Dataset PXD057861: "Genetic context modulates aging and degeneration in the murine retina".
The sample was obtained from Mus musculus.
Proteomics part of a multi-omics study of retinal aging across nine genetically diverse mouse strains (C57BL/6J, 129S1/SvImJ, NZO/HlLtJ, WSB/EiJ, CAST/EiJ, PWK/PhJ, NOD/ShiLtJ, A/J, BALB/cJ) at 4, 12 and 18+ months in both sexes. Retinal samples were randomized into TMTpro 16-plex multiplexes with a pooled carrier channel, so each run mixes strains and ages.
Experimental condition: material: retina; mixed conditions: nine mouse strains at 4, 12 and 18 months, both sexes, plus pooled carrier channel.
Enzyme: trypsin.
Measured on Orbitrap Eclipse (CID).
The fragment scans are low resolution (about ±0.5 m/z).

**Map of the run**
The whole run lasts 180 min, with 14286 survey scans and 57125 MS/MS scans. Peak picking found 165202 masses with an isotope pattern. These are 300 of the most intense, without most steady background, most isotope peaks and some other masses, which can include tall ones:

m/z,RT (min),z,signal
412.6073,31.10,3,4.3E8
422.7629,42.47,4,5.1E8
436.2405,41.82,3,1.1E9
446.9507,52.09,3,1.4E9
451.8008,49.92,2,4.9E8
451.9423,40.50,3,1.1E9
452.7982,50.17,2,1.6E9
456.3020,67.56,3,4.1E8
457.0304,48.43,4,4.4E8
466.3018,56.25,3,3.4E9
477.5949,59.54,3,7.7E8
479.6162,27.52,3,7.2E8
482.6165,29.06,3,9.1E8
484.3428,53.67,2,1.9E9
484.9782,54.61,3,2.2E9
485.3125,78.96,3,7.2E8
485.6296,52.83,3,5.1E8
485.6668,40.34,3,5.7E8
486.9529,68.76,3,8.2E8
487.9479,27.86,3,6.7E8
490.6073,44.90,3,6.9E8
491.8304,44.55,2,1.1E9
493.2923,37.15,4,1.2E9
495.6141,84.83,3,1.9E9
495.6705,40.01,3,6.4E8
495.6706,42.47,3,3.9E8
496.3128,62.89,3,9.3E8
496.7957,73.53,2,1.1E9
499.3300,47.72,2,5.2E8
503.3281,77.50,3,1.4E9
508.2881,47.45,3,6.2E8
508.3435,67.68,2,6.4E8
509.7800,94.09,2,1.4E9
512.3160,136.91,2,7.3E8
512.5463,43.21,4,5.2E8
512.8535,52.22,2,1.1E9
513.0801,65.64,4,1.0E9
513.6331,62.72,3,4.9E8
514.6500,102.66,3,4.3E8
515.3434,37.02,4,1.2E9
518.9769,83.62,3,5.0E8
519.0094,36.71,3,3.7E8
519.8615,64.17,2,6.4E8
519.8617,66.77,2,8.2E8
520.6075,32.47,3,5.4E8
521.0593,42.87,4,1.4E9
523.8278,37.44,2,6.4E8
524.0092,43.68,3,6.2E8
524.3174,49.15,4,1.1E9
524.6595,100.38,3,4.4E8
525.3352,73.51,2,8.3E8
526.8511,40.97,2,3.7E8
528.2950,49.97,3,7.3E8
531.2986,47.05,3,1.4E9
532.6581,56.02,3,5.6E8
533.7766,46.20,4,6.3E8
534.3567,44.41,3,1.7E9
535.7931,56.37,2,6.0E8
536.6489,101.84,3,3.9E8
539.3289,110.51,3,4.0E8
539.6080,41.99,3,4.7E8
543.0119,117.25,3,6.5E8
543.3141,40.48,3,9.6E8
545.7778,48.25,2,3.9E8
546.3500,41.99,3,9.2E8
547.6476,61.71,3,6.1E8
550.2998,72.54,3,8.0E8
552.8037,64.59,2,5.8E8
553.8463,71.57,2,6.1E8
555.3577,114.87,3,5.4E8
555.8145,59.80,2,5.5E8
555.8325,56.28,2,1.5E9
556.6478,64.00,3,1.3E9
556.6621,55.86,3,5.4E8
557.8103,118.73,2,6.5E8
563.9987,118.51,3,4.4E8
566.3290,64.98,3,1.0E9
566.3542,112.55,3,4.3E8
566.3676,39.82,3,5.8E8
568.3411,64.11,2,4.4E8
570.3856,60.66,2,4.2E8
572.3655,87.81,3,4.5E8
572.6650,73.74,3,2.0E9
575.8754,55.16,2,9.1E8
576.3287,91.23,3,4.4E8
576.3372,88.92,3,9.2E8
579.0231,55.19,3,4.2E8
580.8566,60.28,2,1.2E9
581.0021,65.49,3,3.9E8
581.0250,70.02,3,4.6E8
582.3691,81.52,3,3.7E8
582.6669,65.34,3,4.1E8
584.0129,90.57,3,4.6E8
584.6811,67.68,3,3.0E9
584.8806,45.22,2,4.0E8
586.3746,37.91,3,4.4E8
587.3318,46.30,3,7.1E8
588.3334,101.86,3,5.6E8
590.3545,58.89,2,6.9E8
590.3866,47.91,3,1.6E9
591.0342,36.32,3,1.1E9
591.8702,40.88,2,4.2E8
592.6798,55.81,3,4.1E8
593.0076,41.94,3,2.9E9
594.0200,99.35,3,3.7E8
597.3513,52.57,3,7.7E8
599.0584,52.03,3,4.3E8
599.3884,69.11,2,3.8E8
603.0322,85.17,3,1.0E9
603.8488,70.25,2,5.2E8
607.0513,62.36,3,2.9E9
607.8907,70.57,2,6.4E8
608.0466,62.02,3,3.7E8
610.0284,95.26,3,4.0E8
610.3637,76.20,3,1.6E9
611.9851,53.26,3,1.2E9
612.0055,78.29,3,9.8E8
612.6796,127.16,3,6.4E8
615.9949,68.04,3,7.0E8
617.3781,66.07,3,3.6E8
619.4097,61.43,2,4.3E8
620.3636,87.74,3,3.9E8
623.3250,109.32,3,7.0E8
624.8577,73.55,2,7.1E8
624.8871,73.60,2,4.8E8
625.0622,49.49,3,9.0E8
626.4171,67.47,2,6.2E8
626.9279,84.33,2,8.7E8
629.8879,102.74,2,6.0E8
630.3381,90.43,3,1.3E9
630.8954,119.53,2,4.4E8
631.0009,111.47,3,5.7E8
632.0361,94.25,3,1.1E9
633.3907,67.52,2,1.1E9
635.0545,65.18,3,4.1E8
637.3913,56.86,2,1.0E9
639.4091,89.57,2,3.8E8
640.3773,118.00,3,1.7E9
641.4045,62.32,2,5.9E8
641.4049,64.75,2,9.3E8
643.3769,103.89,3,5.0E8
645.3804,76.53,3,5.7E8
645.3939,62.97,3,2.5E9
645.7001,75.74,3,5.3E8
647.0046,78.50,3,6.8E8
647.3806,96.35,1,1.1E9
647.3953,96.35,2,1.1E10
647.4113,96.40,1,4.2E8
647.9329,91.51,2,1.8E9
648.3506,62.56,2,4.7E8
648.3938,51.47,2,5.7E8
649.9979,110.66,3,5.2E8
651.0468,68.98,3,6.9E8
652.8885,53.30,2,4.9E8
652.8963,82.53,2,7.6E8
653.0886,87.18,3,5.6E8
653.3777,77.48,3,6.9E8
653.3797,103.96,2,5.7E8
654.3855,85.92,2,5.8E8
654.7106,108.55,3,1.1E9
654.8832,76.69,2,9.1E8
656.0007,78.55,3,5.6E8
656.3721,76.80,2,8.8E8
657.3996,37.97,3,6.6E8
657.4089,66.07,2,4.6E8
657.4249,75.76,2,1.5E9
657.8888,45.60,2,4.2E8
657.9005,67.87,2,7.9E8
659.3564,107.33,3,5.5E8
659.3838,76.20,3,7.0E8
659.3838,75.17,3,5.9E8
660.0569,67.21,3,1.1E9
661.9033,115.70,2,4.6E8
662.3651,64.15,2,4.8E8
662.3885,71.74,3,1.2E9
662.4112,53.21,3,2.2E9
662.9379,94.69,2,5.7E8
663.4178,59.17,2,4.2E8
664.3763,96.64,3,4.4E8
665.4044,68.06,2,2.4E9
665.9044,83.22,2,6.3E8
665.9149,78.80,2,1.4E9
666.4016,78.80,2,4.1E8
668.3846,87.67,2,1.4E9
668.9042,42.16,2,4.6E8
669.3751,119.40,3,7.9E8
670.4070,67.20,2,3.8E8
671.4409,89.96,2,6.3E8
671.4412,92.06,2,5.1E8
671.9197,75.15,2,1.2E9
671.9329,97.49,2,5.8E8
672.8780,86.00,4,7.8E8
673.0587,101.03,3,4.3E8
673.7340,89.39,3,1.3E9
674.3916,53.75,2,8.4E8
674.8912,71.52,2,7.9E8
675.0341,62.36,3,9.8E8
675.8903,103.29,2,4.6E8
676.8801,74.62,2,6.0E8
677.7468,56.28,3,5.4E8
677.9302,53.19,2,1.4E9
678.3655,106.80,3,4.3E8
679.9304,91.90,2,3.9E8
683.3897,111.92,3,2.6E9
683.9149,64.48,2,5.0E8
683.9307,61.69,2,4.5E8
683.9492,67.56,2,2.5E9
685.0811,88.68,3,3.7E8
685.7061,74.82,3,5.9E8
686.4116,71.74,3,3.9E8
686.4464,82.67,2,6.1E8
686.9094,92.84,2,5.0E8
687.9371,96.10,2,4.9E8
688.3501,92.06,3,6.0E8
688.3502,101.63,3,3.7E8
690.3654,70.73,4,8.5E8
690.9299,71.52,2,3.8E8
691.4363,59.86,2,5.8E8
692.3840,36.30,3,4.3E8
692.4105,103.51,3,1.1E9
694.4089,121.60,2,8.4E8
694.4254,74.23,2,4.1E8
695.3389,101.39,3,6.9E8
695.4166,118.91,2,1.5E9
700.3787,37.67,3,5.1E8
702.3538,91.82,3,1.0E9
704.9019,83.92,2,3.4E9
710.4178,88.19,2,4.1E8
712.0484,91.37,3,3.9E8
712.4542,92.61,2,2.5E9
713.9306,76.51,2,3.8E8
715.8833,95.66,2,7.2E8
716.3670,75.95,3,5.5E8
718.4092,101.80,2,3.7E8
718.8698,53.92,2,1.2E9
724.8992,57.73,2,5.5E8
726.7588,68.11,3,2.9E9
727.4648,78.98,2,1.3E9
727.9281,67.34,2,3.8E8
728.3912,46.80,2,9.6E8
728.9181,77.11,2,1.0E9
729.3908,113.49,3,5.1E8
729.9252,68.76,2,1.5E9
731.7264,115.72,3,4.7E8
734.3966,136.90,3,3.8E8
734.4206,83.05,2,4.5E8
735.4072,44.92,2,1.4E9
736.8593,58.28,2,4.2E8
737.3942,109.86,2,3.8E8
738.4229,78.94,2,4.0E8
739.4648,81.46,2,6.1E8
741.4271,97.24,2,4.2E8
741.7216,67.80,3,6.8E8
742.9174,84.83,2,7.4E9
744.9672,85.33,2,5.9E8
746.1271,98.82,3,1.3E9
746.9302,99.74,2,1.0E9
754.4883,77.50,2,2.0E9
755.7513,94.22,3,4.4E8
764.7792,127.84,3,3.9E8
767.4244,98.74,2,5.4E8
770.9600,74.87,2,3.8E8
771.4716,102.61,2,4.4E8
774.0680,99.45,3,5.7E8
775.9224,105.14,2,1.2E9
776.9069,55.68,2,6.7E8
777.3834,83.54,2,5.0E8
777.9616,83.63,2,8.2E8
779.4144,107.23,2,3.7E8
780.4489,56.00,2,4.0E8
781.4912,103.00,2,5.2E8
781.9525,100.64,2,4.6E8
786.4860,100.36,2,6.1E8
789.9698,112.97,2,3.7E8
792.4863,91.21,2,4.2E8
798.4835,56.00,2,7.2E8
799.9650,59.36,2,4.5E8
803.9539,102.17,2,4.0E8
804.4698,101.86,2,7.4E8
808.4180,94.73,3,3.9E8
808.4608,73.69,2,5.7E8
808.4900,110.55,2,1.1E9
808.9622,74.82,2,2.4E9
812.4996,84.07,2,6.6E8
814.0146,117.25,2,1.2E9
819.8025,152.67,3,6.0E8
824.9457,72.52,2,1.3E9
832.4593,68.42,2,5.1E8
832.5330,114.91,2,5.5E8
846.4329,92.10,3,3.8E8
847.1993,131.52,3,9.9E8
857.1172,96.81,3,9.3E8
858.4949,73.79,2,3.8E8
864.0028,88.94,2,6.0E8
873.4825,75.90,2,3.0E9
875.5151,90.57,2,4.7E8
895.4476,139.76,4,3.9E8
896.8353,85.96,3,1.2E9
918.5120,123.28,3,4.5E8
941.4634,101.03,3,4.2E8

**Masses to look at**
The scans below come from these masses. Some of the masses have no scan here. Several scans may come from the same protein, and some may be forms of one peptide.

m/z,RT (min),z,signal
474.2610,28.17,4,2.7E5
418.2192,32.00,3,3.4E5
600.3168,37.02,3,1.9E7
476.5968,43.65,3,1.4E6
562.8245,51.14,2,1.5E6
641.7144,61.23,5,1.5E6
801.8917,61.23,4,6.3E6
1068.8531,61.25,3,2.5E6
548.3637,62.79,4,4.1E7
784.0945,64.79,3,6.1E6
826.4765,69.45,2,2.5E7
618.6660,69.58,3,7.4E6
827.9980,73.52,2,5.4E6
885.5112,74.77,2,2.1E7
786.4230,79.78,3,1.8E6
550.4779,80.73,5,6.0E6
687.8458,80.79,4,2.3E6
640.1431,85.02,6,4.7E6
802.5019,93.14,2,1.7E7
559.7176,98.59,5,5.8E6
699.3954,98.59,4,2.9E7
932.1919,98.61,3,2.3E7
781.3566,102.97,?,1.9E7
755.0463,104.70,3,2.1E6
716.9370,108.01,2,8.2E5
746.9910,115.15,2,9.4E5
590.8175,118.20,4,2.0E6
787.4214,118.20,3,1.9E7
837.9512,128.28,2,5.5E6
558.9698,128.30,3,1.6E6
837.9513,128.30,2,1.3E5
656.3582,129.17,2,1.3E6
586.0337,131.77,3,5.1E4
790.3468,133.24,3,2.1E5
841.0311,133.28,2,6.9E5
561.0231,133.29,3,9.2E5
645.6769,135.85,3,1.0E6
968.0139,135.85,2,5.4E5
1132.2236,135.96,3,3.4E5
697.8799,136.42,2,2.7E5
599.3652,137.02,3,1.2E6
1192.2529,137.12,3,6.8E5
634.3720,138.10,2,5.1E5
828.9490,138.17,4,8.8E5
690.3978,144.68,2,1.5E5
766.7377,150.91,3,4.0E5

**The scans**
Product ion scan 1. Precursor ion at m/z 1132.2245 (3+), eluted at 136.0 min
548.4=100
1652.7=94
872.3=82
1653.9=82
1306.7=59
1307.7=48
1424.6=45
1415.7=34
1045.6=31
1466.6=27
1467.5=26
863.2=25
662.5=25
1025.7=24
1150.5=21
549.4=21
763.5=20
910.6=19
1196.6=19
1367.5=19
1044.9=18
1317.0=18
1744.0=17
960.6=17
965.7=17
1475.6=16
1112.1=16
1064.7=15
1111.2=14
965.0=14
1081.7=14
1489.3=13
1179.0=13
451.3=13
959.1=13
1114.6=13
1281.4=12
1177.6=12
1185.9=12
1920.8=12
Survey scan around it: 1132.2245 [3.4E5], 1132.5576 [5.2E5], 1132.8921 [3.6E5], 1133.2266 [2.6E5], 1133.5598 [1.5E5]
Peak annotations: 451.3 is y1 | 548.4 is y2 | 662.5 is y3 | 763.5 is y4 | 910.6 is y5 | 1025.7 is y6 | 872.3 is y13++ | 965.0 is y14++ | 1044.9 is y15++ | 1150.5 is b8 | 1306.7 is b10 | 1466.6 is b11 | 1652.7 is b12 | 960.6 is b15++ | 1185.9 is b19++ | 1317.0 is b21++ | 1424.6 is b23++ | 863.2 is y13-H2O++ | 549.4 is y2 isotope | 1307.7 is b10 isotope | 1467.5 is b11 isotope
Interpretation: (tmtpro)-NPEGGDFEGVC(cam)WPGLSSYLDFTNPK(tmtpro)
Estimated confidence: 90%
Protein: Neutral alpha-glucosidase C (Ganc, Q8BVW0)

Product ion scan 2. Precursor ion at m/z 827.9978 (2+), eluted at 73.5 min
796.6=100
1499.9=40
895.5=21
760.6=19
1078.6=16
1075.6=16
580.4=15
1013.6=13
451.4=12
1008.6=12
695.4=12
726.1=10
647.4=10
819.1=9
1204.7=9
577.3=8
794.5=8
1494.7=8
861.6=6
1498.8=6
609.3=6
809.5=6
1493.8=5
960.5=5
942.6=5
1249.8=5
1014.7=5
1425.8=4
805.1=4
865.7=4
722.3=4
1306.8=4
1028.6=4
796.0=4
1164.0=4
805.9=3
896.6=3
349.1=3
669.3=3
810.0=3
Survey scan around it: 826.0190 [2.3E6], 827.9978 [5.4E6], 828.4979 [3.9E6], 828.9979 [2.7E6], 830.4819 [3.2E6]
Peak annotations: 451.4 is y1 | 580.4 is y2 | 695.4 is y3 | 794.5 is y4 | 895.5 is y5 | 1008.6 is y6 | 1249.8 is y8 | 647.4 is b3 | 760.6 is b4 | 861.6 is b5 | 1075.6 is b7 | 1204.7 is b8 | 942.6 is b6-H2O | 819.1 is parent-H2O++ | 896.6 is y5 isotope
Interpretation: (tmtpro)-TQLITVDEK(tmtpro)
Estimated confidence: 99%
Protein: NADH dehydrogenase [ubiquinone] iron-sulfur protein 4, mitochondrial (Ndufs4, Q9CXZ1)

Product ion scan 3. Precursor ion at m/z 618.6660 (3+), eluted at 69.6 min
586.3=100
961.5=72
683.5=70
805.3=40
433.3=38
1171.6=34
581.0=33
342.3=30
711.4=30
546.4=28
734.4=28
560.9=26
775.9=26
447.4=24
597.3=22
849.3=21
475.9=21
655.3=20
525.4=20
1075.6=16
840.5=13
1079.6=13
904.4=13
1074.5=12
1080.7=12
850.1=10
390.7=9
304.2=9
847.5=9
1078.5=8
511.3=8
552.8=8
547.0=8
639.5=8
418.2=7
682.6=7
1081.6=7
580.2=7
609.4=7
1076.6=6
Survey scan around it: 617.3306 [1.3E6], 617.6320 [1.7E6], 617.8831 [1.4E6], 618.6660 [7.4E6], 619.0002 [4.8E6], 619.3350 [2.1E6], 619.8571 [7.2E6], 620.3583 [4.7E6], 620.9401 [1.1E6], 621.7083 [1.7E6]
Peak annotations: 304.2 is y2 | 433.3 is y3 | 734.4 is y5 | 805.3 is y6 | 904.4 is y7 | 961.5 is y8 | 1074.5 is y9 | 1171.6 is y10 | 586.3 is y10++ | 655.3 is y11++ | 418.2 is b1 | 546.4 is b2 | 683.5 is b3 | 342.3 is b3++ | 390.7 is b4++ | 447.4 is b5++ | 475.9 is b6++ | 525.4 is b7++ | 560.9 is b8++ | 711.4 is b10++ | 775.9 is b11++ | 840.5 is b12++
Interpretation: (tmtpro)-LQHPLGVAWDEER
Estimated confidence: 99%
Protein: NHL repeat-containing protein 2 (Nhlrc2, Q8BZW8)

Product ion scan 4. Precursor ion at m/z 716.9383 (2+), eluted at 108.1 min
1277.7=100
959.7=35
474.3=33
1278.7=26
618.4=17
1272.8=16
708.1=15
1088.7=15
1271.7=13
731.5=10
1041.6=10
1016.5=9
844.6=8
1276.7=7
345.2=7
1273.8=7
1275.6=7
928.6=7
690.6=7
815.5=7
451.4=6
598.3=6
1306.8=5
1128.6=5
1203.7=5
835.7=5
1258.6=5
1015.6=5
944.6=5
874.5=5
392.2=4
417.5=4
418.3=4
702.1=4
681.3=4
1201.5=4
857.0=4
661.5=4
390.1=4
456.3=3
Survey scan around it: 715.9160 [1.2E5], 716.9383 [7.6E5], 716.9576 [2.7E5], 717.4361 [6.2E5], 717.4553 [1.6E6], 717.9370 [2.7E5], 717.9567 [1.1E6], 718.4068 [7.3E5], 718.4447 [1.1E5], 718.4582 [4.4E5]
Peak annotations: 345.2 is y3 | 474.3 is y4 | 815.5 is y7 | 928.6 is y8 | 1041.6 is y9 | 392.2 is b1 | 618.4 is b3 | 731.5 is b4 | 844.6 is b5 | 959.7 is b6 | 1088.7 is b7 | 708.1 is parent-H2O++
Interpretation: (tmtpro)-SLIIIDELGR
Estimated confidence: 95%
Protein: DNA mismatch repair protein Msh2 (Msh2, P43247) (or a close relative)

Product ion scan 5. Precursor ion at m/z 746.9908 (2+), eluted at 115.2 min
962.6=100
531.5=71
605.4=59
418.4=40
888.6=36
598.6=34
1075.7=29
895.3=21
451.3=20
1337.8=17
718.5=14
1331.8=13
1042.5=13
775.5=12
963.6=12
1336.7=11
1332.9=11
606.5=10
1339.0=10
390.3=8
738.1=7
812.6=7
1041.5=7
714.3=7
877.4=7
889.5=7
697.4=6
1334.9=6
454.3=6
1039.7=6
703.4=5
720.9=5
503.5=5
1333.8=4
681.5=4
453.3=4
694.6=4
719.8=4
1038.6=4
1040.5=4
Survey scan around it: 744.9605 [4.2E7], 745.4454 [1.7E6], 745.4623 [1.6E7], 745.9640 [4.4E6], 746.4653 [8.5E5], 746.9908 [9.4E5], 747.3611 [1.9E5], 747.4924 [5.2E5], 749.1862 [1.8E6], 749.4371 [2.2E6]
Peak annotations: 451.3 is y1 | 605.4 is y3 | 718.5 is y4 | 962.6 is y6 | 1075.7 is y7 | 418.4 is b1 | 531.5 is b2 | 775.5 is b4 | 888.6 is b5 | 390.3 is a1 | 503.5 is a2 | 738.1 is parent-H2O++ | 606.5 is y3 isotope | 889.5 is b5 isotope | 963.6 is y6 isotope
Interpretation: (tmtpro)-IIPFLPGK(tmtpro)
Estimated confidence: 75%
Not ruled out: anything else (prob. 25%)
Protein: SH3 and PX domain-containing protein 2B (Sh3pxd2b, A2AAY5) (or a close relative), if the peptide is right

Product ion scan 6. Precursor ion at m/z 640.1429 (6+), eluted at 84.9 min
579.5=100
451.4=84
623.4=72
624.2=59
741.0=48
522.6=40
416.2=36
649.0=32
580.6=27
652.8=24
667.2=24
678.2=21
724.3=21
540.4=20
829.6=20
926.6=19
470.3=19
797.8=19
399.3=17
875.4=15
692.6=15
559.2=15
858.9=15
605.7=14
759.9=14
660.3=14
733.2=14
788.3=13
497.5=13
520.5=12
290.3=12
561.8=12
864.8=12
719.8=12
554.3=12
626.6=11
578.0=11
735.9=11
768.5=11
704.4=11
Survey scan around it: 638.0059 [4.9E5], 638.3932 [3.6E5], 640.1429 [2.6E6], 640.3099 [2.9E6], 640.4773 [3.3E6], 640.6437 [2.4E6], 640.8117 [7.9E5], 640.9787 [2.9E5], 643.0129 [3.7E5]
Peak annotations: 451.4 is y1 | 522.6 is y2 | 579.5 is y3 | 290.3 is y3++ | 692.6 is y4 | 559.2 is b6 | 660.3 is b7 | 788.3 is b8 | 875.4 is b9 | 399.3 is b4-H2O | 470.3 is b5-H2O | 623.4 is y10++ or b13++ | 580.6 is y3 isotope
Interpretation: (ac)-AESSAATQSPSVSSSSSGAEPSALGGGGGSPGAC(cam)PALGAK(tmtpro)
Estimated confidence: 90%
Protein: Reticulon-3 (Rtn3, Q9ES97)

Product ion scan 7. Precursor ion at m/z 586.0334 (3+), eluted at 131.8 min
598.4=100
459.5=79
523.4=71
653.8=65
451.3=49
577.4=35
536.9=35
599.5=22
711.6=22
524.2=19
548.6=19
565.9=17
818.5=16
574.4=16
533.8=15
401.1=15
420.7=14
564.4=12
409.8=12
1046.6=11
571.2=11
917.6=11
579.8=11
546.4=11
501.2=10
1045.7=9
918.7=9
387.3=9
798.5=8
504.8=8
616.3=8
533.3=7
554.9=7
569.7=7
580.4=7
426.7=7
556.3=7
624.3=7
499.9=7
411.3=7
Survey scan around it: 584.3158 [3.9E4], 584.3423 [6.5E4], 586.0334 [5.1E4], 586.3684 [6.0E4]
Peak annotations: 451.3 is y1 | 598.4 is y2 | 711.6 is y3 | 818.5 is b5 | 409.8 is b5++ | 917.6 is b6 | 459.5 is b6++ | 1045.7 is b7 | 523.4 is b7++ | 579.8 is b8++ | 653.8 is b9++ | 401.1 is b5-H2O++ | 571.2 is b8-H2O++ | 599.5 is y2 isotope
Interpretation: (tmtpro)-IADTLVQIFK(tmtpro)
Estimated confidence: 99%
Protein: Aspartate--tRNA ligase, cytoplasmic (Dars1, Q922B2)

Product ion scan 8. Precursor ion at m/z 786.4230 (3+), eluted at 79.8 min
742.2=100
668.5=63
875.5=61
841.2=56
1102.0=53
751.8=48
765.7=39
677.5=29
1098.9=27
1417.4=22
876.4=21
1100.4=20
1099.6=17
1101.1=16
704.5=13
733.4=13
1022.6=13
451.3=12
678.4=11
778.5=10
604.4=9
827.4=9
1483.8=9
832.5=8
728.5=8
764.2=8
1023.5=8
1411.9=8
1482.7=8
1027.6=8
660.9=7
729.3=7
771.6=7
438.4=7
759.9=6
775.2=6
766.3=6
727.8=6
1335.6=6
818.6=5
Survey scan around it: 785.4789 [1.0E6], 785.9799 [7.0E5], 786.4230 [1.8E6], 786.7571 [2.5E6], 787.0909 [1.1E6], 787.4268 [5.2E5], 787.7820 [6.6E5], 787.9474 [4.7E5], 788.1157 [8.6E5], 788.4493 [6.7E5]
Peak annotations: 451.3 is y1 | 677.5 is y3 | 778.5 is y4 | 875.5 is y5 | 438.4 is y5++ | 1022.6 is y6 | 827.4 is y11++ | 704.5 is b4 | 604.4 is b8++ | 1335.6 is b9 | 668.5 is b9++ | 1482.7 is b10 | 742.2 is b10++ | 841.2 is b12++ | 818.6 is y11-H2O++ | 1027.6 is b7-NH3 | 678.4 is y3 isotope | 876.4 is y5 isotope | 1023.5 is y6 isotope | 1483.8 is b10 isotope
Interpretation: (tmtpro)-ARGDGPWYQFPTPEK(tmtpro)
Estimated confidence: 99%
Protein: NADH dehydrogenase [ubiquinone] 1 beta subcomplex subunit 5, mitochondrial (Ndufb5, Q9CQH3)

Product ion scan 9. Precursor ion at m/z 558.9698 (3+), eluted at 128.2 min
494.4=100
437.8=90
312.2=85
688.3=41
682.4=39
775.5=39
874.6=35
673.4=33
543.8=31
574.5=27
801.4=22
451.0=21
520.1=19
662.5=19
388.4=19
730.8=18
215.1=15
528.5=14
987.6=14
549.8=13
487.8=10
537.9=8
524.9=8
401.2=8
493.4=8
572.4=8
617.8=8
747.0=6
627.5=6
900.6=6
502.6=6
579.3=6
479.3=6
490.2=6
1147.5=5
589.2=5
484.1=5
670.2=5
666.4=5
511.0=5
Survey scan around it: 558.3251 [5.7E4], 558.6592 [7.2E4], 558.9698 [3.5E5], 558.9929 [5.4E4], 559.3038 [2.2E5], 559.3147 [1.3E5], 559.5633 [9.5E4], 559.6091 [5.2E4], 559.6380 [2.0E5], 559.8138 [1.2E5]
Peak annotations: 215.1 is y2 | 312.2 is y3 | 528.5 is y5 | 688.3 is y6 | 801.4 is y7 | 900.6 is y8 | 662.5 is b3 | 775.5 is b4 | 388.4 is b4++ | 874.6 is b5 | 437.8 is b5++ | 987.6 is b6 | 494.4 is b6++ | 1147.5 is b7 | 574.5 is b7++ | 617.8 is b8++ | 682.4 is b9++ | 730.8 is b10++ | 673.4 is b9-H2O++
Interpretation: (tmtpro)-DLEIVLC(cam)SEPPV
Estimated confidence: 99%
Protein: Calretinin (Calb2, Q08331)

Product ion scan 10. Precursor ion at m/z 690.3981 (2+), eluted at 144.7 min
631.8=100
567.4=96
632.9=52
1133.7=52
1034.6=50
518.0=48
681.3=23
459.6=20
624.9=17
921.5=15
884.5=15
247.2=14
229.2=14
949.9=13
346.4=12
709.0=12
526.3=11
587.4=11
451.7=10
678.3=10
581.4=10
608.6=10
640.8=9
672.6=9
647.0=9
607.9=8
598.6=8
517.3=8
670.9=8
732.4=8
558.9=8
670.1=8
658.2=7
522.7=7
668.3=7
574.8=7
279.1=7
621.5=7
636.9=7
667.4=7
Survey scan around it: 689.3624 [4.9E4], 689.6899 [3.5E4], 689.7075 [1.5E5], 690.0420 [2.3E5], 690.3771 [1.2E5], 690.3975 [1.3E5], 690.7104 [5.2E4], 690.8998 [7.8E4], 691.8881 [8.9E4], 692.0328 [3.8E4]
Peak annotations: 247.2 is y2 | 346.4 is y3 | 581.4 is b2 | 678.3 is b3 | 921.5 is b5 | 1034.6 is b6 | 1133.7 is b7 | 229.2 is y2-H2O | 681.3 is parent-H2O++
Interpretation: (tmtpro)-LYPWGIVEV
Estimated confidence: 99%
Protein: Septin-5 (Septin5, Q9Z2Q6) (or a close relative)

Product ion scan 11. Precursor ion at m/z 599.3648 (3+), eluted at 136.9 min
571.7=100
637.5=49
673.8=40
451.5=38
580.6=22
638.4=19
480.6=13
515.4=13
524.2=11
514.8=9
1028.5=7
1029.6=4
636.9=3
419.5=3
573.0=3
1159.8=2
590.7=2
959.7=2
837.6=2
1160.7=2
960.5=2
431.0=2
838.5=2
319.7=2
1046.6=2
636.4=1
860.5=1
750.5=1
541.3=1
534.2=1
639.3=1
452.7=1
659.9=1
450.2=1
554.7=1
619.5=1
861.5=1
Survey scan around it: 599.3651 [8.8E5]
Peak annotations: 451.5 is y1 | 637.5 is y2 | 419.5 is y4++ | 480.6 is b6++ | 1046.6 is b7 | 524.2 is b7++ | 1159.8 is b8 | 580.6 is b8++ | 673.8 is b9++ | 1028.5 is b7-H2O | 514.8 is b7-H2O++ | 571.7 is b8-H2O++ | 638.4 is y2 isotope | 1029.6 is b7-H2O isotope | 1160.7 is b8 isotope
Interpretation: (tmtpro)-DLIDVVSLWK(tmtpro)
Estimated confidence: 99%
Protein: F-box only protein 6 (Fbxo6, Q9QZN4)

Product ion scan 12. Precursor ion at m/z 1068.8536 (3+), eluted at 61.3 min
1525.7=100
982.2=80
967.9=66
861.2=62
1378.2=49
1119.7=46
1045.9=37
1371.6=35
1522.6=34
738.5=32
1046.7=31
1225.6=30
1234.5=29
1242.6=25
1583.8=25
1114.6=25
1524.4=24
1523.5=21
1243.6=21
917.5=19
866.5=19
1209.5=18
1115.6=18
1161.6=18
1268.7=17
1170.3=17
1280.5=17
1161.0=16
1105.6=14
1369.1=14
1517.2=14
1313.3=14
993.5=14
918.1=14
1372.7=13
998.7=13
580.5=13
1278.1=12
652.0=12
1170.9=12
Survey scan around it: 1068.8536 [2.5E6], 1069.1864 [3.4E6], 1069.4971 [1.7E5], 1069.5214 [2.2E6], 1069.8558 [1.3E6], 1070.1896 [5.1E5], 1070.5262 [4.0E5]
Peak annotations: 580.5 is y2 | 738.5 is y4 | 866.5 is y5 | 967.9 is y6 | 1114.6 is y7 | 1242.6 is y8 | 1371.6 is y9 | 998.7 is y15++ | 1170.9 is y18++ | 993.5 is b6 | 1209.5 is b8 | 1280.5 is b9 | 1583.8 is b12 | 861.2 is b13++ | 917.5 is b14++ | 982.2 is b15++ | 1045.9 is b16++ | 1119.7 is b17++ | 1170.3 is b18++ | 1234.5 is b19++ | 1313.3 is b21++ | 1161.0 is b18-H2O++ | 1268.7 is b20-H2O++ | 1369.1 is b22-NH3++ or b22-H2O++ | 1115.6 is y7 isotope | 1243.6 is y8 isotope | 1372.7 is y9 isotope
Interpretation: (tmtpro)-SQSEEQSEASSEHLEQFTQSAEK(tmtpro)
Estimated confidence: 99%
Protein: Soluble lamin-associated protein of 75 kDa (Fam169a, Q5XG69)

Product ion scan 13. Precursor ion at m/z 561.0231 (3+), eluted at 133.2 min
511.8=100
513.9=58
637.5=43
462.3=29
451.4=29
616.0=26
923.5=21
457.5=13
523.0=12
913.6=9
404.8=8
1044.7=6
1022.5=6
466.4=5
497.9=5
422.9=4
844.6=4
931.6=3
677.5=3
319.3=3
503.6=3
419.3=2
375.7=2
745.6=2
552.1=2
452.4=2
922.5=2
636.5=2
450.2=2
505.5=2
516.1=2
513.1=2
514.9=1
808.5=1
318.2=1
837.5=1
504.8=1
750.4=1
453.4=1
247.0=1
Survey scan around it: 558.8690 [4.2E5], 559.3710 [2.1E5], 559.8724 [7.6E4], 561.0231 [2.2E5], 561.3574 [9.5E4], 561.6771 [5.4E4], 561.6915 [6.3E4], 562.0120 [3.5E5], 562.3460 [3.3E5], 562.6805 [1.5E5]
Compared with scan 11, this peptide measures about 115.03 Da lighter. The peaks in common include scan 11's y1, y2 and y4++. Shifted by that mass, divided by the ion's charge: scan 11's b6++ to 422.9 (b5++ here), b7 to 931.6 (b6 here), b7++ to 466.4 (b6++ here), b8 to 1044.7 (b7 here), b8++ to 523.0 (b7++ here).
Peak annotations: 451.4 is y1 | 637.5 is y2 | 319.3 is y2++ | 375.7 is y3++ | 837.5 is y4 | 419.3 is y4++ | 745.6 is b4 | 844.6 is b5 | 422.9 is b5++ | 931.6 is b6 | 466.4 is b6++ | 1044.7 is b7 | 523.0 is b7++ | 616.0 is b8++ | 913.6 is b6-H2O | 457.5 is b6-H2O++ | 513.9 is b7-H2O++ | 452.4 is y1 isotope
Interpretation: (tmtpro)-LIDVVSLWK(tmtpro)
Estimated confidence: 99%
Protein: F-box only protein 6 (Fbxo6, Q9QZN4)

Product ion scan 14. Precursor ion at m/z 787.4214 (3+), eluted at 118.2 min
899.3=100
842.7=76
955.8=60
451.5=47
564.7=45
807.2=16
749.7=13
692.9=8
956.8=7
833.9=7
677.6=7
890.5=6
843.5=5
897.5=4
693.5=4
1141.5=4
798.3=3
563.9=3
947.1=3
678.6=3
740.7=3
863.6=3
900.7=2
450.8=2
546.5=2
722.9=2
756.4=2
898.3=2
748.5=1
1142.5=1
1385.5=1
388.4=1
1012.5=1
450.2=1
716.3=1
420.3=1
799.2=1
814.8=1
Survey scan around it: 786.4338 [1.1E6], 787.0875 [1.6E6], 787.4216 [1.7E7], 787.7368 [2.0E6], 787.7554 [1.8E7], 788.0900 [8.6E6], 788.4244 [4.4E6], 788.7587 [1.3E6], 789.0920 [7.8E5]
Peak annotations: 451.5 is y1 | 564.7 is y2 | 677.6 is y3 | 863.6 is y5 | 420.3 is b1 | 897.5 is b6 | 1012.5 is b7 | 1141.5 is b8 | 692.9 is b10++ | 749.7 is b11++ | 807.2 is b12++ | 842.7 is b13++ | 955.8 is b15++ | 899.3 is y13++ or b14++ | 678.6 is y3 isotope | 1142.5 is b8 isotope
Interpretation: (tmtpro)-DGSGYIDENELDALLK(tmtpro)
Estimated confidence: 99%
Protein: Calretinin (Calb2, Q08331)

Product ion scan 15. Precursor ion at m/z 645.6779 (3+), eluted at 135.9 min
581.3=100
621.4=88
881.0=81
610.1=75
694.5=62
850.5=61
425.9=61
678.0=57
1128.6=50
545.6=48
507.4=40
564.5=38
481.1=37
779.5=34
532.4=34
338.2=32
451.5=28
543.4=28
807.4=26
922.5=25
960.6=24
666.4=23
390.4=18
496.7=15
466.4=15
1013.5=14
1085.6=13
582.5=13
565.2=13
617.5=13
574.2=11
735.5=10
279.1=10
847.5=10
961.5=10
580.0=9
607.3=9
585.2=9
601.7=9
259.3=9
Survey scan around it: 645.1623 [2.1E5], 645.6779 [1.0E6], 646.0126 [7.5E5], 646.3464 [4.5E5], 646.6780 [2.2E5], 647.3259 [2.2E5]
Peak annotations: 338.2 is y2 | 581.3 is y4 | 694.5 is y5 | 807.4 is y6 | 922.5 is y7 | 1085.6 is y8 | 543.4 is y8++ | 666.4 is b3 | 779.5 is b4 | 390.4 is b4++ | 850.5 is b5 | 1013.5 is b6 | 507.4 is b6++ | 1128.6 is b7 | 565.2 is b7++ | 621.4 is b8++ | 678.0 is b9++ | 735.5 is b10++ | 881.0 is b12++ | 582.5 is y4 isotope
Interpretation: (tmtpro)-VDFLAYDILDQYR
Estimated confidence: 99%
Protein: Glutathione S-transferase Mu 1 (Gstm1, P10649) (or a close relative)

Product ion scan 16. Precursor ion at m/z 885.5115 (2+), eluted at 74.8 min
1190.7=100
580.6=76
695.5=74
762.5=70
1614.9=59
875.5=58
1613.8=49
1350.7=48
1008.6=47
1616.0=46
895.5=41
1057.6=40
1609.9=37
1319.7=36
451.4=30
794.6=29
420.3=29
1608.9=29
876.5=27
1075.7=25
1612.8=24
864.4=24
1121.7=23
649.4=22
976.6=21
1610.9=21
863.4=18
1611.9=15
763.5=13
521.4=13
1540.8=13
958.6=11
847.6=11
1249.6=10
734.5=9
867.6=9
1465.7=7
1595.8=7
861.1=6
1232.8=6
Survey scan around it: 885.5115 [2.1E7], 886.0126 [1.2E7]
Compared with scan 2, this peptide measures about 115.03 Da heavier. The peaks in common include scan 2's y1, y2, y3, y4, y5, y6 and y8. Moved by the same mass: that scan's b3 to 762.5 (b4 here), b4 to 875.5 (b5 here), b5 to 976.6 (b6 here), b7 to 1190.7 (b8 here), b8 to 1319.7 (b9 here).
Peak annotations: 451.4 is y1 | 580.6 is y2 | 695.5 is y3 | 794.6 is y4 | 895.5 is y5 | 1008.6 is y6 | 1121.7 is y7 | 1249.6 is y8 | 1350.7 is y9 | 420.3 is b1 | 521.4 is b2 | 649.4 is b3 | 762.5 is b4 | 875.5 is b5 | 976.6 is b6 | 1075.7 is b7 | 1190.7 is b8 | 1319.7 is b9 | 1232.8 is y8-NH3 | 958.6 is b6-H2O | 1057.6 is b7-H2O | 734.5 is a4 | 847.6 is a5 | 763.5 is b4 isotope
Interpretation: (tmtpro)-DTQLITVDEK(tmtpro)
Estimated confidence: 99%
Protein: NADH dehydrogenase [ubiquinone] iron-sulfur protein 4, mitochondrial (Ndufs4, Q9CXZ1)

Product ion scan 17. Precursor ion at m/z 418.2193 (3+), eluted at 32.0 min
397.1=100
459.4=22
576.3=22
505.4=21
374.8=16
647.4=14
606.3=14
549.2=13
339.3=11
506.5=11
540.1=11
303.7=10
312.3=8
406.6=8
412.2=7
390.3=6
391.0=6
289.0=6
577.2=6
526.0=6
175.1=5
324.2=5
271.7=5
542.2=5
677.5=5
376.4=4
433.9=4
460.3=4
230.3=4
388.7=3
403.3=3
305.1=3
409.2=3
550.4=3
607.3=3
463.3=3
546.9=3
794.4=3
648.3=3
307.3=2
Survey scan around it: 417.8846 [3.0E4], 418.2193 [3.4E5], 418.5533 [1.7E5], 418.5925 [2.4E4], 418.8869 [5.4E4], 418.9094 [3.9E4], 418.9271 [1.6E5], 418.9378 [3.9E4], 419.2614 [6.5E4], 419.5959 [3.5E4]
Peak annotations: 175.1 is y1 | 606.3 is y6 | 303.7 is y6++ | 677.5 is y7 | 339.3 is y7++ | 376.4 is b1 | 576.3 is b3 | 647.4 is b4 | 403.3 is b6++ | 540.1 is b9++ | 374.8 is y8++ or b5++ | 505.4 is b2 or y5 | 577.2 is b3 isotope | 607.3 is y6 isotope | 648.3 is b4 isotope
Interpretation: (tmtpro)-AEAATGEGSR
Estimated confidence: 98%
Protein: Uncharacterized protein C15orf39 homolog (Q3TEI4)

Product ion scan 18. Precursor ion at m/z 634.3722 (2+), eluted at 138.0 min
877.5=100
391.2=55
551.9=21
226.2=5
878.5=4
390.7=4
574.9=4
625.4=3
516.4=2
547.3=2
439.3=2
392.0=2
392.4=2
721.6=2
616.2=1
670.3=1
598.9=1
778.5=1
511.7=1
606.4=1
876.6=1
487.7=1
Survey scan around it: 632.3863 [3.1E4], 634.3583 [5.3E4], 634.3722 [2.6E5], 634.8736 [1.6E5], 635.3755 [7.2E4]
Peak annotations: 391.2 is y4 | 547.3 is y6 | 778.5 is b5 | 877.5 is b6 | 551.9 is b9++ | 625.4 is parent-H2O++ | 878.5 is b6 isotope
Interpretation: (tmtpro)-GVLFGVPGAF
Estimated confidence: 90%
Protein: Peroxiredoxin-5, mitochondrial (Prdx5, P99029)

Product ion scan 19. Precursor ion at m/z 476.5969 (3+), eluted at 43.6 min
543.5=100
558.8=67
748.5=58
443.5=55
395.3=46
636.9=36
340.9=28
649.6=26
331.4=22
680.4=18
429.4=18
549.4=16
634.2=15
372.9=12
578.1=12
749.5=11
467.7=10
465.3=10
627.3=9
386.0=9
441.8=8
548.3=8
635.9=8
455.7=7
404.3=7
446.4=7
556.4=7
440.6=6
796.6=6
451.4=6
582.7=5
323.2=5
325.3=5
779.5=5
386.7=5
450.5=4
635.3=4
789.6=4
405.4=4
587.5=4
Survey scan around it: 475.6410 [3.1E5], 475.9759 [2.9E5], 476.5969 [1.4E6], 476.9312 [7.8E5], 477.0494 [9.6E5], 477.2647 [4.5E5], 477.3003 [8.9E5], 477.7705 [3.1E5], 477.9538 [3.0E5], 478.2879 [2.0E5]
Peak annotations: 331.4 is y3 | 446.4 is y4 | 543.5 is y5 | 680.4 is y6 | 340.9 is y6++ | 779.5 is y7 | 465.3 is b1 | 649.6 is b3 | 748.5 is b4 | 443.5 is b5++ | 549.4 is b7++ | 578.1 is b8++ | 627.3 is b9++ | 749.5 is b4 isotope
Interpretation: (tmtpro)-C(cam)LAVHPDGVR
Estimated confidence: 99%
Protein: Echinoderm microtubule-associated protein-like 3 (Eml3, Q8VC03)

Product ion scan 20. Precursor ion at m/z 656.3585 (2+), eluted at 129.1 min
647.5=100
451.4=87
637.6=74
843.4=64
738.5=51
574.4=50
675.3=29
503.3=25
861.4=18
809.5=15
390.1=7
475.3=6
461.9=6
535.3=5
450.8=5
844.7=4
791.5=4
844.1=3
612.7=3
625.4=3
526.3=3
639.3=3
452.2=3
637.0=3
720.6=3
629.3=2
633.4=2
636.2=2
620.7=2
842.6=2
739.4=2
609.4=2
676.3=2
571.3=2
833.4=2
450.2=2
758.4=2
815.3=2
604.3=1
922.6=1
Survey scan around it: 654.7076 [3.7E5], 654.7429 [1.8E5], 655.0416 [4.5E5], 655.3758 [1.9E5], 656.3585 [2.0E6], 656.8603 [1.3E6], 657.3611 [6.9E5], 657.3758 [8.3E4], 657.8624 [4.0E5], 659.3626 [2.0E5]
Peak annotations: no assignments
Interpretation: unassigned

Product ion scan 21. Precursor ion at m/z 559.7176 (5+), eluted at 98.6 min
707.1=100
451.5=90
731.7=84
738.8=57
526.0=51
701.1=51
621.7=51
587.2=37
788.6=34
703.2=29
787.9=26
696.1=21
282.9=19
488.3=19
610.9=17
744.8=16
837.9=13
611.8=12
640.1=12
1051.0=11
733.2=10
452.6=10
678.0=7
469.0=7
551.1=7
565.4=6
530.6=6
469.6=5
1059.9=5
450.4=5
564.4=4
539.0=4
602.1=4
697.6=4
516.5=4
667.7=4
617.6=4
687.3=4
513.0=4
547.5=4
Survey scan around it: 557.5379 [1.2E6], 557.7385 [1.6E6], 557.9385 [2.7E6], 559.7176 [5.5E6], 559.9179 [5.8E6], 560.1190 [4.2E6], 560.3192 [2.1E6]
Peak annotations: 451.5 is y1 | 564.4 is y2 | 282.9 is y2++ | 610.9 is y8++ | 696.1 is y10++ | 450.4 is b6++ | 621.7 is b10++ | 703.2 is b11++ | 731.7 is b12++ | 787.9 is b13++ | 837.9 is b14++ | 547.5 is y2-NH3 | 1051.0 is b18-NH3++ or b18-H2O++ | 452.6 is y1 isotope
Interpretation: (tmtpro)-VGSHITGGDIYGIVNENSLIK(tmtpro)
Estimated confidence: 90%
Protein: V-type proton ATPase catalytic subunit A (Atp6v1a, P50516)

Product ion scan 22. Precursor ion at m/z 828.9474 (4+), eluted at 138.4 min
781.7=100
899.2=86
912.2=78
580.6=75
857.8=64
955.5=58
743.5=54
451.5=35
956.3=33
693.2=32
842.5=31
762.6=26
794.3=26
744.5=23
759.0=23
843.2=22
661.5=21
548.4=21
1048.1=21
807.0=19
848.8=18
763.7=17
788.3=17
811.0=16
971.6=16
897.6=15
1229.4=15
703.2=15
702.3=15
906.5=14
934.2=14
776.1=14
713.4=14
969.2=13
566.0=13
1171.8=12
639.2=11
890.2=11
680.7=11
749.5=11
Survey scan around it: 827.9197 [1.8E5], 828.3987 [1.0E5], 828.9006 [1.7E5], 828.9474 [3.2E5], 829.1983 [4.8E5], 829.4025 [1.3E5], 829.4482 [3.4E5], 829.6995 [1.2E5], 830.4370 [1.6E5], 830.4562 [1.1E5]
Relative to scan 14, this peptide measures about 952.52 Da heavier. Shared peaks include that scan's b6, b10++, b11++, b12++, b13++, b15++ and y1.
Peak annotations: 451.5 is y1 | 580.6 is y2 | 743.5 is y3 | 971.6 is y5 | 759.0 is y7++ | 897.6 is b6 | 693.2 is b10++ | 749.5 is b11++ | 807.0 is b12++ | 842.5 is b13++ | 899.2 is b14++ | 955.5 is b15++ | 1171.8 is b16++ | 1229.4 is b17++ | 890.2 is b14-H2O++ | 744.5 is y3 isotope
Interpretation: (tmtpro)-DGSGYIDENELDALLK(tmtpro)DLYEK(tmtpro)
Estimated confidence: 90%
Protein: Calretinin (Calb2, Q08331)

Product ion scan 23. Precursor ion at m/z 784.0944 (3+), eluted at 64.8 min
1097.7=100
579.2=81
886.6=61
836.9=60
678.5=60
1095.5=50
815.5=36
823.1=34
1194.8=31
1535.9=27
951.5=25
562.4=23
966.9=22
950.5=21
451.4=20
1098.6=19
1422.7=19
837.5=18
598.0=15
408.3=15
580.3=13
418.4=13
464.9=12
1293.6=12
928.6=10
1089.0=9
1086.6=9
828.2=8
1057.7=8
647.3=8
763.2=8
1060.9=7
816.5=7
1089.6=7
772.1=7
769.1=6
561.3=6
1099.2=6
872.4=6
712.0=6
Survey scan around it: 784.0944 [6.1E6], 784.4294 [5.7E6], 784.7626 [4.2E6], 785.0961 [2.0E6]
Peak annotations: 451.4 is y1 | 678.5 is y3 | 815.5 is y4 | 408.3 is y4++ | 928.6 is y5 | 464.9 is y5++ | 1057.7 is y6 | 579.2 is y7++ | 966.9 is y14++ | 418.4 is b1 | 562.4 is b3 | 951.5 is b6 | 1194.8 is b8 | 598.0 is b8++ | 1293.6 is b9 | 647.3 is b9++ | 1422.7 is b10 | 712.0 is b10++ | 1535.9 is b11 | 836.9 is b12++ | 886.6 is b13++ | 950.5 is b14++ | 561.3 is y2-H2O | 828.2 is b12-H2O++ | 816.5 is y4 isotope
Interpretation: (tmtpro)-IGSC(cam)TQQDVELHVQK(tmtpro)
Estimated confidence: 99%
Protein: Aspartate--tRNA ligase, cytoplasmic (Dars1, Q922B2)

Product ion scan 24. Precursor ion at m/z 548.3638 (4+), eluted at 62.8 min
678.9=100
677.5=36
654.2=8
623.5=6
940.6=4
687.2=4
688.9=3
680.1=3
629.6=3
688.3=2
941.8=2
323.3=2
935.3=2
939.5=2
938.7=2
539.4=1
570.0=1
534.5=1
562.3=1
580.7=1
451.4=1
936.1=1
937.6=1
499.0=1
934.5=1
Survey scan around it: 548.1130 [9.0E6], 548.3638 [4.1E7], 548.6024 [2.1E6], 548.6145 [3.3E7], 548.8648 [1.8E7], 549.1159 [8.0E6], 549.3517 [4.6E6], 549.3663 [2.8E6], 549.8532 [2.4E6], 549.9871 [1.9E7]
Peak annotations: 654.2 is b7++
Interpretation: (tmtpro)-TGEK(tmtpro)VAIK(tmtpro)K(tmtpro)
Estimated confidence: 90%
Protein: Mitogen-activated protein kinase 13 (Mapk13, Q9Z1B7)

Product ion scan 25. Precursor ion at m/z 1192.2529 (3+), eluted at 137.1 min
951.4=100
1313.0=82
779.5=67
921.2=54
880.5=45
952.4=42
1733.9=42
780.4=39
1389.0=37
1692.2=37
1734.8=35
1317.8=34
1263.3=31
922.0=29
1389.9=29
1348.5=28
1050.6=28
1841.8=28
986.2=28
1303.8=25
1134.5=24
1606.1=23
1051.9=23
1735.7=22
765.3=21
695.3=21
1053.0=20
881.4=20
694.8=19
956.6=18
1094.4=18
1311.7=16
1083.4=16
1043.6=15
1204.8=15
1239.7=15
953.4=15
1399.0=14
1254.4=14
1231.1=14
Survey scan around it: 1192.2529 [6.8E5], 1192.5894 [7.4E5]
Peak annotations: 765.3 is y7 | 880.5 is y8 | 951.4 is y9 | 1050.6 is y10 | 921.2 is y16++ | 779.5 is b5 | 1204.8 is b10 | 1317.8 is b11 | 1389.0 is b12 | 1733.9 is b15 | 1043.6 is b18-H2O++ | 780.4 is b5 isotope | 881.4 is y8 isotope | 952.4 is y9 isotope | 1389.9 is b12 isotope | 1734.8 is b15 isotope
Interpretation: (tmtpro)-AGFAQPSGLALASEEPWSC(cam)LFVADSESSTVR at M+1
Estimated confidence: 20%
Not ruled out: (tmtpro)-AGFAQ(deam)PSGLALASEEPWSC(cam)LFVADSESSTVR (prob. 15%); anything else (prob. 65%)
Either deamidation, or the instrument picked a heavier isotope.
Protein: NHL repeat-containing protein 2 (Nhlrc2, Q8BZW8), if the peptide is right

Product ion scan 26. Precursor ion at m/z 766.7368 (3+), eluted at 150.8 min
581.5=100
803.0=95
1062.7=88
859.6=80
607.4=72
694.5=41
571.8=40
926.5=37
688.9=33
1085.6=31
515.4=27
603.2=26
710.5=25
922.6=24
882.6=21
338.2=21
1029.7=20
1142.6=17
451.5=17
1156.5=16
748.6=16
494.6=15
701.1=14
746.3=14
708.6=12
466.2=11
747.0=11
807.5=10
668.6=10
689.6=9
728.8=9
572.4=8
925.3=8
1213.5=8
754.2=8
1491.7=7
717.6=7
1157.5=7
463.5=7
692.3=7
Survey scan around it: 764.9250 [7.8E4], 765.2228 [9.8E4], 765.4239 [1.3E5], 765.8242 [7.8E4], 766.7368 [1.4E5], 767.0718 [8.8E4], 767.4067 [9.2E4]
Against scan 15, this peptide measures about 363.18 Da heavier. The peaks in common include scan 15's y2, y4, y5, y6, y7 and y8. Moved by the same mass, divided by the ion's charge: that scan's b3 to 1029.7 (b6 here), b4 to 1142.6 (b7 here), b4++ to 571.8 (b7++ here), b5 to 1213.5 (b8 here), b6++ to 688.9 (b9++ here).
Peak annotations: 338.2 is y2 | 466.2 is y3 | 581.5 is y4 | 694.5 is y5 | 807.5 is y6 | 922.6 is y7 | 1085.6 is y8 | 1156.5 is y9 | 668.6 is b3 | 882.6 is b5 | 1029.7 is b6 | 515.4 is b6++ | 1142.6 is b7 | 571.8 is b7++ | 1213.5 is b8 | 607.4 is b8++ | 688.9 is b9++ | 1491.7 is b10 | 746.3 is b10++ | 803.0 is b11++ | 859.6 is b12++ | 1062.7 is b15++ | 1157.5 is y9 isotope
Interpretation: (tmtpro)-VTYVDFLAYDILDQYR
Estimated confidence: 99%
Protein: Glutathione S-transferase Mu 1 (Gstm1, P10649) (or a close relative)

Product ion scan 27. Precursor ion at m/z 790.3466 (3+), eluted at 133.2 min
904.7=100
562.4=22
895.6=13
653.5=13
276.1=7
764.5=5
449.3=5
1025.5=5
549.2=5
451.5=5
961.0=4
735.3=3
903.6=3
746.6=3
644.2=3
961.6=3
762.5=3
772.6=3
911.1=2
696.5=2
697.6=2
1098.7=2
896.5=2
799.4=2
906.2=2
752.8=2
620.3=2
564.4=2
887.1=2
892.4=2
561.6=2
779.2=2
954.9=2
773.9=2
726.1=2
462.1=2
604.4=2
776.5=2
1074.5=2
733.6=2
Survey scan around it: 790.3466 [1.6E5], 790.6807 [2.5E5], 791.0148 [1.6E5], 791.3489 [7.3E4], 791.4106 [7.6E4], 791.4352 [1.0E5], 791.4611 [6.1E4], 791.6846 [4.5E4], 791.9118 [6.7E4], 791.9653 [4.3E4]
Peak annotations: 549.2 is y5 | 620.3 is y6 | 735.3 is y7 | 561.6 is y10++ | 653.5 is y12++ | 904.7 is y16++ | 961.0 is y17++ | 1098.7 is y19++ | 449.3 is b3 | 562.4 is b4 | 911.1 is b15++ | 895.6 is y16-H2O++
Interpretation: (ac)-MFQIPEFEPSEQEDASATDR
Estimated confidence: 99%
Protein: Bcl2-associated agonist of cell death (Bad, Q61337)

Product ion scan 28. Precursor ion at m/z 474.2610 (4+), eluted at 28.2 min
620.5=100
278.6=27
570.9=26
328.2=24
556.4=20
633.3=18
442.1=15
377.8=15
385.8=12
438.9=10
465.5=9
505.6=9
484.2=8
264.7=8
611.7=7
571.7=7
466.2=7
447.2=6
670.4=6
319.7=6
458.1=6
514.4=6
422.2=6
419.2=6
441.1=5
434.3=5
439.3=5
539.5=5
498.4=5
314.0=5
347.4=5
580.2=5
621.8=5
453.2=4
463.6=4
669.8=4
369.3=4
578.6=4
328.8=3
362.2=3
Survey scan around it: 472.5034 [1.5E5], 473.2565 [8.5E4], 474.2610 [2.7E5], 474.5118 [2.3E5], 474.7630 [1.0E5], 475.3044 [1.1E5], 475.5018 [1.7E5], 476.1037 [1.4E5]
Peak annotations: 484.2 is y4 | 385.8 is y7++ | 570.9 is y10++ | 620.5 is y11++ | 669.8 is y12++ | 419.2 is b1 | 556.4 is b2 | 278.6 is b2++ | 328.2 is b3++ | 377.8 is b4++ | 466.2 is y4-H2O | 633.3 is b9-NH3++ or b9-H2O++
Interpretation: (tmtpro)-NHVVLQESAQHATR
Estimated confidence: 99%
Protein: CWF19-like protein 1 (Cwf19l1, Q8CI33)

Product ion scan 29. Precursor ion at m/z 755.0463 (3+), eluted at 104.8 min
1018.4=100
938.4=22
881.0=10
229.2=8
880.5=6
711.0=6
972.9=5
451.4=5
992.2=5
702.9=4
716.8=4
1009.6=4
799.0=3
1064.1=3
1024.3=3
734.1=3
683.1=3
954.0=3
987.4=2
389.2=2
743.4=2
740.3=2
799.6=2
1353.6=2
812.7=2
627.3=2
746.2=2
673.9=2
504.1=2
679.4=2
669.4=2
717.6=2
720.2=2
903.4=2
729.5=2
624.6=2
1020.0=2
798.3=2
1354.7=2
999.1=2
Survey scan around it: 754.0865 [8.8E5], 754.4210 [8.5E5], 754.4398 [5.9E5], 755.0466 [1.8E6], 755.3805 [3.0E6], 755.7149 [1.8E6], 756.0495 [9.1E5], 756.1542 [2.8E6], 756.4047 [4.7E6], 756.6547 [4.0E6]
Peak annotations: 229.2 is y2 | 389.2 is y3 | 903.4 is y7 | 799.0 is b12++ | 880.5 is b13++ | 938.4 is b14++ | 1018.4 is b15++
Interpretation: (tmtpro)-IVSVGDDQEIHVYDC(cam)PI
Estimated confidence: 90%
Protein: Superkiller complex protein 8 (Skic8, Q9ERF3)

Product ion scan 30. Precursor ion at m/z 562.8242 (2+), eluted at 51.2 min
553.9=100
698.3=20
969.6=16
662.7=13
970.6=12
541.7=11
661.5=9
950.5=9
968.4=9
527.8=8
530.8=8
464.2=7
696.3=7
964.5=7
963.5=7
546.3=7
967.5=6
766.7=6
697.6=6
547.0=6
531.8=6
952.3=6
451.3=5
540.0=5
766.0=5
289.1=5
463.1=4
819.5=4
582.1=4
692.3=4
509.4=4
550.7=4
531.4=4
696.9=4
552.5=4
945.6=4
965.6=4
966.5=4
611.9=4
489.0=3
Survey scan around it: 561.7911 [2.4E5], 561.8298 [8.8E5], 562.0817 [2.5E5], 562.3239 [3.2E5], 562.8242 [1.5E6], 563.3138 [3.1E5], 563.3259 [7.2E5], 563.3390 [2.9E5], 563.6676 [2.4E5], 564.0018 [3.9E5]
Peak annotations: no assignments
Interpretation: not identified

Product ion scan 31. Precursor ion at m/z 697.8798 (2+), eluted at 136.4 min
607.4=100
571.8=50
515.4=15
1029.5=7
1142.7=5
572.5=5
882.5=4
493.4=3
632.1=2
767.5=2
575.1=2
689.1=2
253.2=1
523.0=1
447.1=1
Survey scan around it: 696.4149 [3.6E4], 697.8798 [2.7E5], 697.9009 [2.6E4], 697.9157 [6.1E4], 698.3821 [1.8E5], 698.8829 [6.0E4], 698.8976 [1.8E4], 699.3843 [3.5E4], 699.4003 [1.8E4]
Relative to scan 26, the neutral mass is about 903.44 Da lighter. Recurring here: that scan's b5, b6, b6++ and b7. Moved by the same mass: that scan's y9 to 253.2 (y2 here).
Peak annotations: 253.2 is y2 | 767.5 is b4 | 882.5 is b5 | 1029.5 is b6 | 515.4 is b6++ | 1142.7 is b7
Interpretation: (tmtpro)-VTYVDFLAY
Estimated confidence: 90%
Protein: Glutathione S-transferase Mu 1 (Gstm1, P10649) (or a close relative)

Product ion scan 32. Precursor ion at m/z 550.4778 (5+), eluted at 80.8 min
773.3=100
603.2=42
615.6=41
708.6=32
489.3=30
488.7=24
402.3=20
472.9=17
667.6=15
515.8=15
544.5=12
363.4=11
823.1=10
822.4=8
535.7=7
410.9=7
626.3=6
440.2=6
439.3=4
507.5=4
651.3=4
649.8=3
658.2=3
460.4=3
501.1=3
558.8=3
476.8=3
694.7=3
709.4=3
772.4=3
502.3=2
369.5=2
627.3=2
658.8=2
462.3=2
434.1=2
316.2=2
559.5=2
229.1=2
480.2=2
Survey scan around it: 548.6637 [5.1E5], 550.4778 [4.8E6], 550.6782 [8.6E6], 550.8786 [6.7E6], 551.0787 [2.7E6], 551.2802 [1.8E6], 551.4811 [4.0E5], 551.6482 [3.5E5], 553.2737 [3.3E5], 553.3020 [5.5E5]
Peak annotations: 626.3 is y4 | 410.9 is y6++ | 460.4 is y7++ | 488.7 is y8++ | 603.2 is y10++ | 402.3 is y10+++ | 667.6 is y11++ | 558.8 is b7++ | 615.6 is b8++ | 773.3 is b10++ | 822.4 is b11++ | 708.6 is b9++ or b16+++ | 627.3 is y4 isotope
Interpretation: (tmtpro)-YPGDHELLWEVEGVGHWHQR
Estimated confidence: 99%
Protein: Soluble lamin-associated protein of 75 kDa (Fam169a, Q5XG69)

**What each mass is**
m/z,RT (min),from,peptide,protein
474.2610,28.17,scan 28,(tmtpro)-NHVVLQESAQHATR,Cwf19l1
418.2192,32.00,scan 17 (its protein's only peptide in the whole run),(tmtpro)-AEAATGEGSR,Uncharacterized protein C15orf39 homolog (Q3TEI4) (rests on one peptide)
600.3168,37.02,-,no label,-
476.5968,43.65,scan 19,(tmtpro)-C(cam)LAVHPDGVR,Eml3
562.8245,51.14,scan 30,no label,-
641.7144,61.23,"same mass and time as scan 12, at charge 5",(tmtpro)-SQSEEQSEASSEHLEQFTQSAEK(tmtpro),Fam169a
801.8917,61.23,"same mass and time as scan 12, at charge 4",(tmtpro)-SQSEEQSEASSEHLEQFTQSAEK(tmtpro),Fam169a
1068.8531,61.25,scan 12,(tmtpro)-SQSEEQSEASSEHLEQFTQSAEK(tmtpro),Fam169a
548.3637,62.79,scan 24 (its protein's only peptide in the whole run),(tmtpro)-TGEK(tmtpro)VAIK(tmtpro)K(tmtpro),Mapk13 (rests on one peptide)
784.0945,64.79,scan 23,(tmtpro)-IGSC(cam)TQQDVELHVQK(tmtpro),Dars1
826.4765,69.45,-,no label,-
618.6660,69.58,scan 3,(tmtpro)-LQHPLGVAWDEER,Nhlrc2
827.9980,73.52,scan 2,(tmtpro)-TQLITVDEK(tmtpro),Ndufs4
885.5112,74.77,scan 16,(tmtpro)-DTQLITVDEK(tmtpro),Ndufs4
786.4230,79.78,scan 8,(tmtpro)-ARGDGPWYQFPTPEK(tmtpro),Ndufb5
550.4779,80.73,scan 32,(tmtpro)-YPGDHELLWEVEGVGHWHQR,Fam169a
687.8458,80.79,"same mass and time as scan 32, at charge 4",(tmtpro)-YPGDHELLWEVEGVGHWHQR,Fam169a
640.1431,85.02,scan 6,(ac)-AESSAATQSPSVSSSSSGAEPSALGGGGGSPGAC(cam)PALGAK(tmtpro),Rtn3
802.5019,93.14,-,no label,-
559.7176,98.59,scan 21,(tmtpro)-VGSHITGGDIYGIVNENSLIK(tmtpro),Atp6v1a
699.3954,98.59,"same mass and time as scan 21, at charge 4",(tmtpro)-VGSHITGGDIYGIVNENSLIK(tmtpro),Atp6v1a
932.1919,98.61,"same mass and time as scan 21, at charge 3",(tmtpro)-VGSHITGGDIYGIVNENSLIK(tmtpro),Atp6v1a
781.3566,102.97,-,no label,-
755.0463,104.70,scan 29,(tmtpro)-IVSVGDDQEIHVYDC(cam)PI,Skic8
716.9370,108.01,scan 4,(tmtpro)-SLIIIDELGR,Msh2 (or a close relative)
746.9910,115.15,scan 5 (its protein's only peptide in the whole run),(tmtpro)-IIPFLPGK(tmtpro) (uncertain),"Sh3pxd2b (or a close relative), if the peptide is right (rests on one peptide)"
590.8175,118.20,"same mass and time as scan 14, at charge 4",(tmtpro)-DGSGYIDENELDALLK(tmtpro),Calb2
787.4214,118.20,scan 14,(tmtpro)-DGSGYIDENELDALLK(tmtpro),Calb2
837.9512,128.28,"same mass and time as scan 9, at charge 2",(tmtpro)-DLEIVLC(cam)SEPPV,Calb2
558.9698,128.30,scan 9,(tmtpro)-DLEIVLC(cam)SEPPV,Calb2
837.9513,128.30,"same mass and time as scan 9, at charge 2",(tmtpro)-DLEIVLC(cam)SEPPV,Calb2
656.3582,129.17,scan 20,no label,-
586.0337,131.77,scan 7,(tmtpro)-IADTLVQIFK(tmtpro),Dars1
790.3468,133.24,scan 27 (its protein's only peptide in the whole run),(ac)-MFQIPEFEPSEQEDASATDR,Bad (rests on one peptide)
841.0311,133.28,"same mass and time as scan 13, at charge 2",(tmtpro)-LIDVVSLWK(tmtpro),Fbxo6
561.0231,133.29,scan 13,(tmtpro)-LIDVVSLWK(tmtpro),Fbxo6
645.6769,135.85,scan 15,(tmtpro)-VDFLAYDILDQYR,Gstm1 (or a close relative)
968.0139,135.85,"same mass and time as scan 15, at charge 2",(tmtpro)-VDFLAYDILDQYR,Gstm1 (or a close relative)
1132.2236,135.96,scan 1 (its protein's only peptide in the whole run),(tmtpro)-NPEGGDFEGVC(cam)WPGLSSYLDFTNPK(tmtpro),Ganc (rests on one peptide)
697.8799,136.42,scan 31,(tmtpro)-VTYVDFLAY,Gstm1 (or a close relative)
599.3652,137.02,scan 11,(tmtpro)-DLIDVVSLWK(tmtpro),Fbxo6
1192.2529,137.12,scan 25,(tmtpro)-AGFAQPSGLALASEEPWSC(cam)LFVADSESSTVR at M+1 (only a guess),"Nhlrc2, if the peptide is right"
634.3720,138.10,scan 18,(tmtpro)-GVLFGVPGAF,Prdx5
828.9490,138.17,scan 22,(tmtpro)-DGSGYIDENELDALLK(tmtpro)DLYEK(tmtpro),Calb2
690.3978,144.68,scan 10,(tmtpro)-LYPWGIVEV,Septin5 (or a close relative)
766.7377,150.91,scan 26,(tmtpro)-VTYVDFLAYDILDQYR,Gstm1 (or a close relative)

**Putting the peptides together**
- Scans 2 and 16: 2 peptides of NADH dehydrogenase [ubiquinone] iron-sulfur protein 4, mitochondrial (Ndufs4, Q9CXZ1). These scans cover residues 49-58 of its 175 residues.
- Scans 7 and 23: 2 peptides of Aspartate--tRNA ligase, cytoplasmic (Dars1, Q922B2). These scans cover residues 127-141 and 306-315 of its 501 residues.
- Scans 9, 14 and 22: 3 peptides of Calretinin (Calb2, Q08331). These scans cover residues 210-230 and 260-271 of its 271 residues.
- Scans 11 and 13: 2 peptides of F-box only protein 6 (Fbxo6, Q9QZN4). These scans cover residues 37-46 of its 295 residues.
- Scans 12 and 32: 2 peptides of Soluble lamin-associated protein of 75 kDa (Fam169a, Q5XG69). These scans cover residues 232-251 and 604-626 of its 665 residues.
- Scans 15, 26 and 31: 3 peptides of Glutathione S-transferase Mu 1 (Gstm1, P10649). These scans cover residues 153-168 of its 218 residues. Each could also come from a close relative.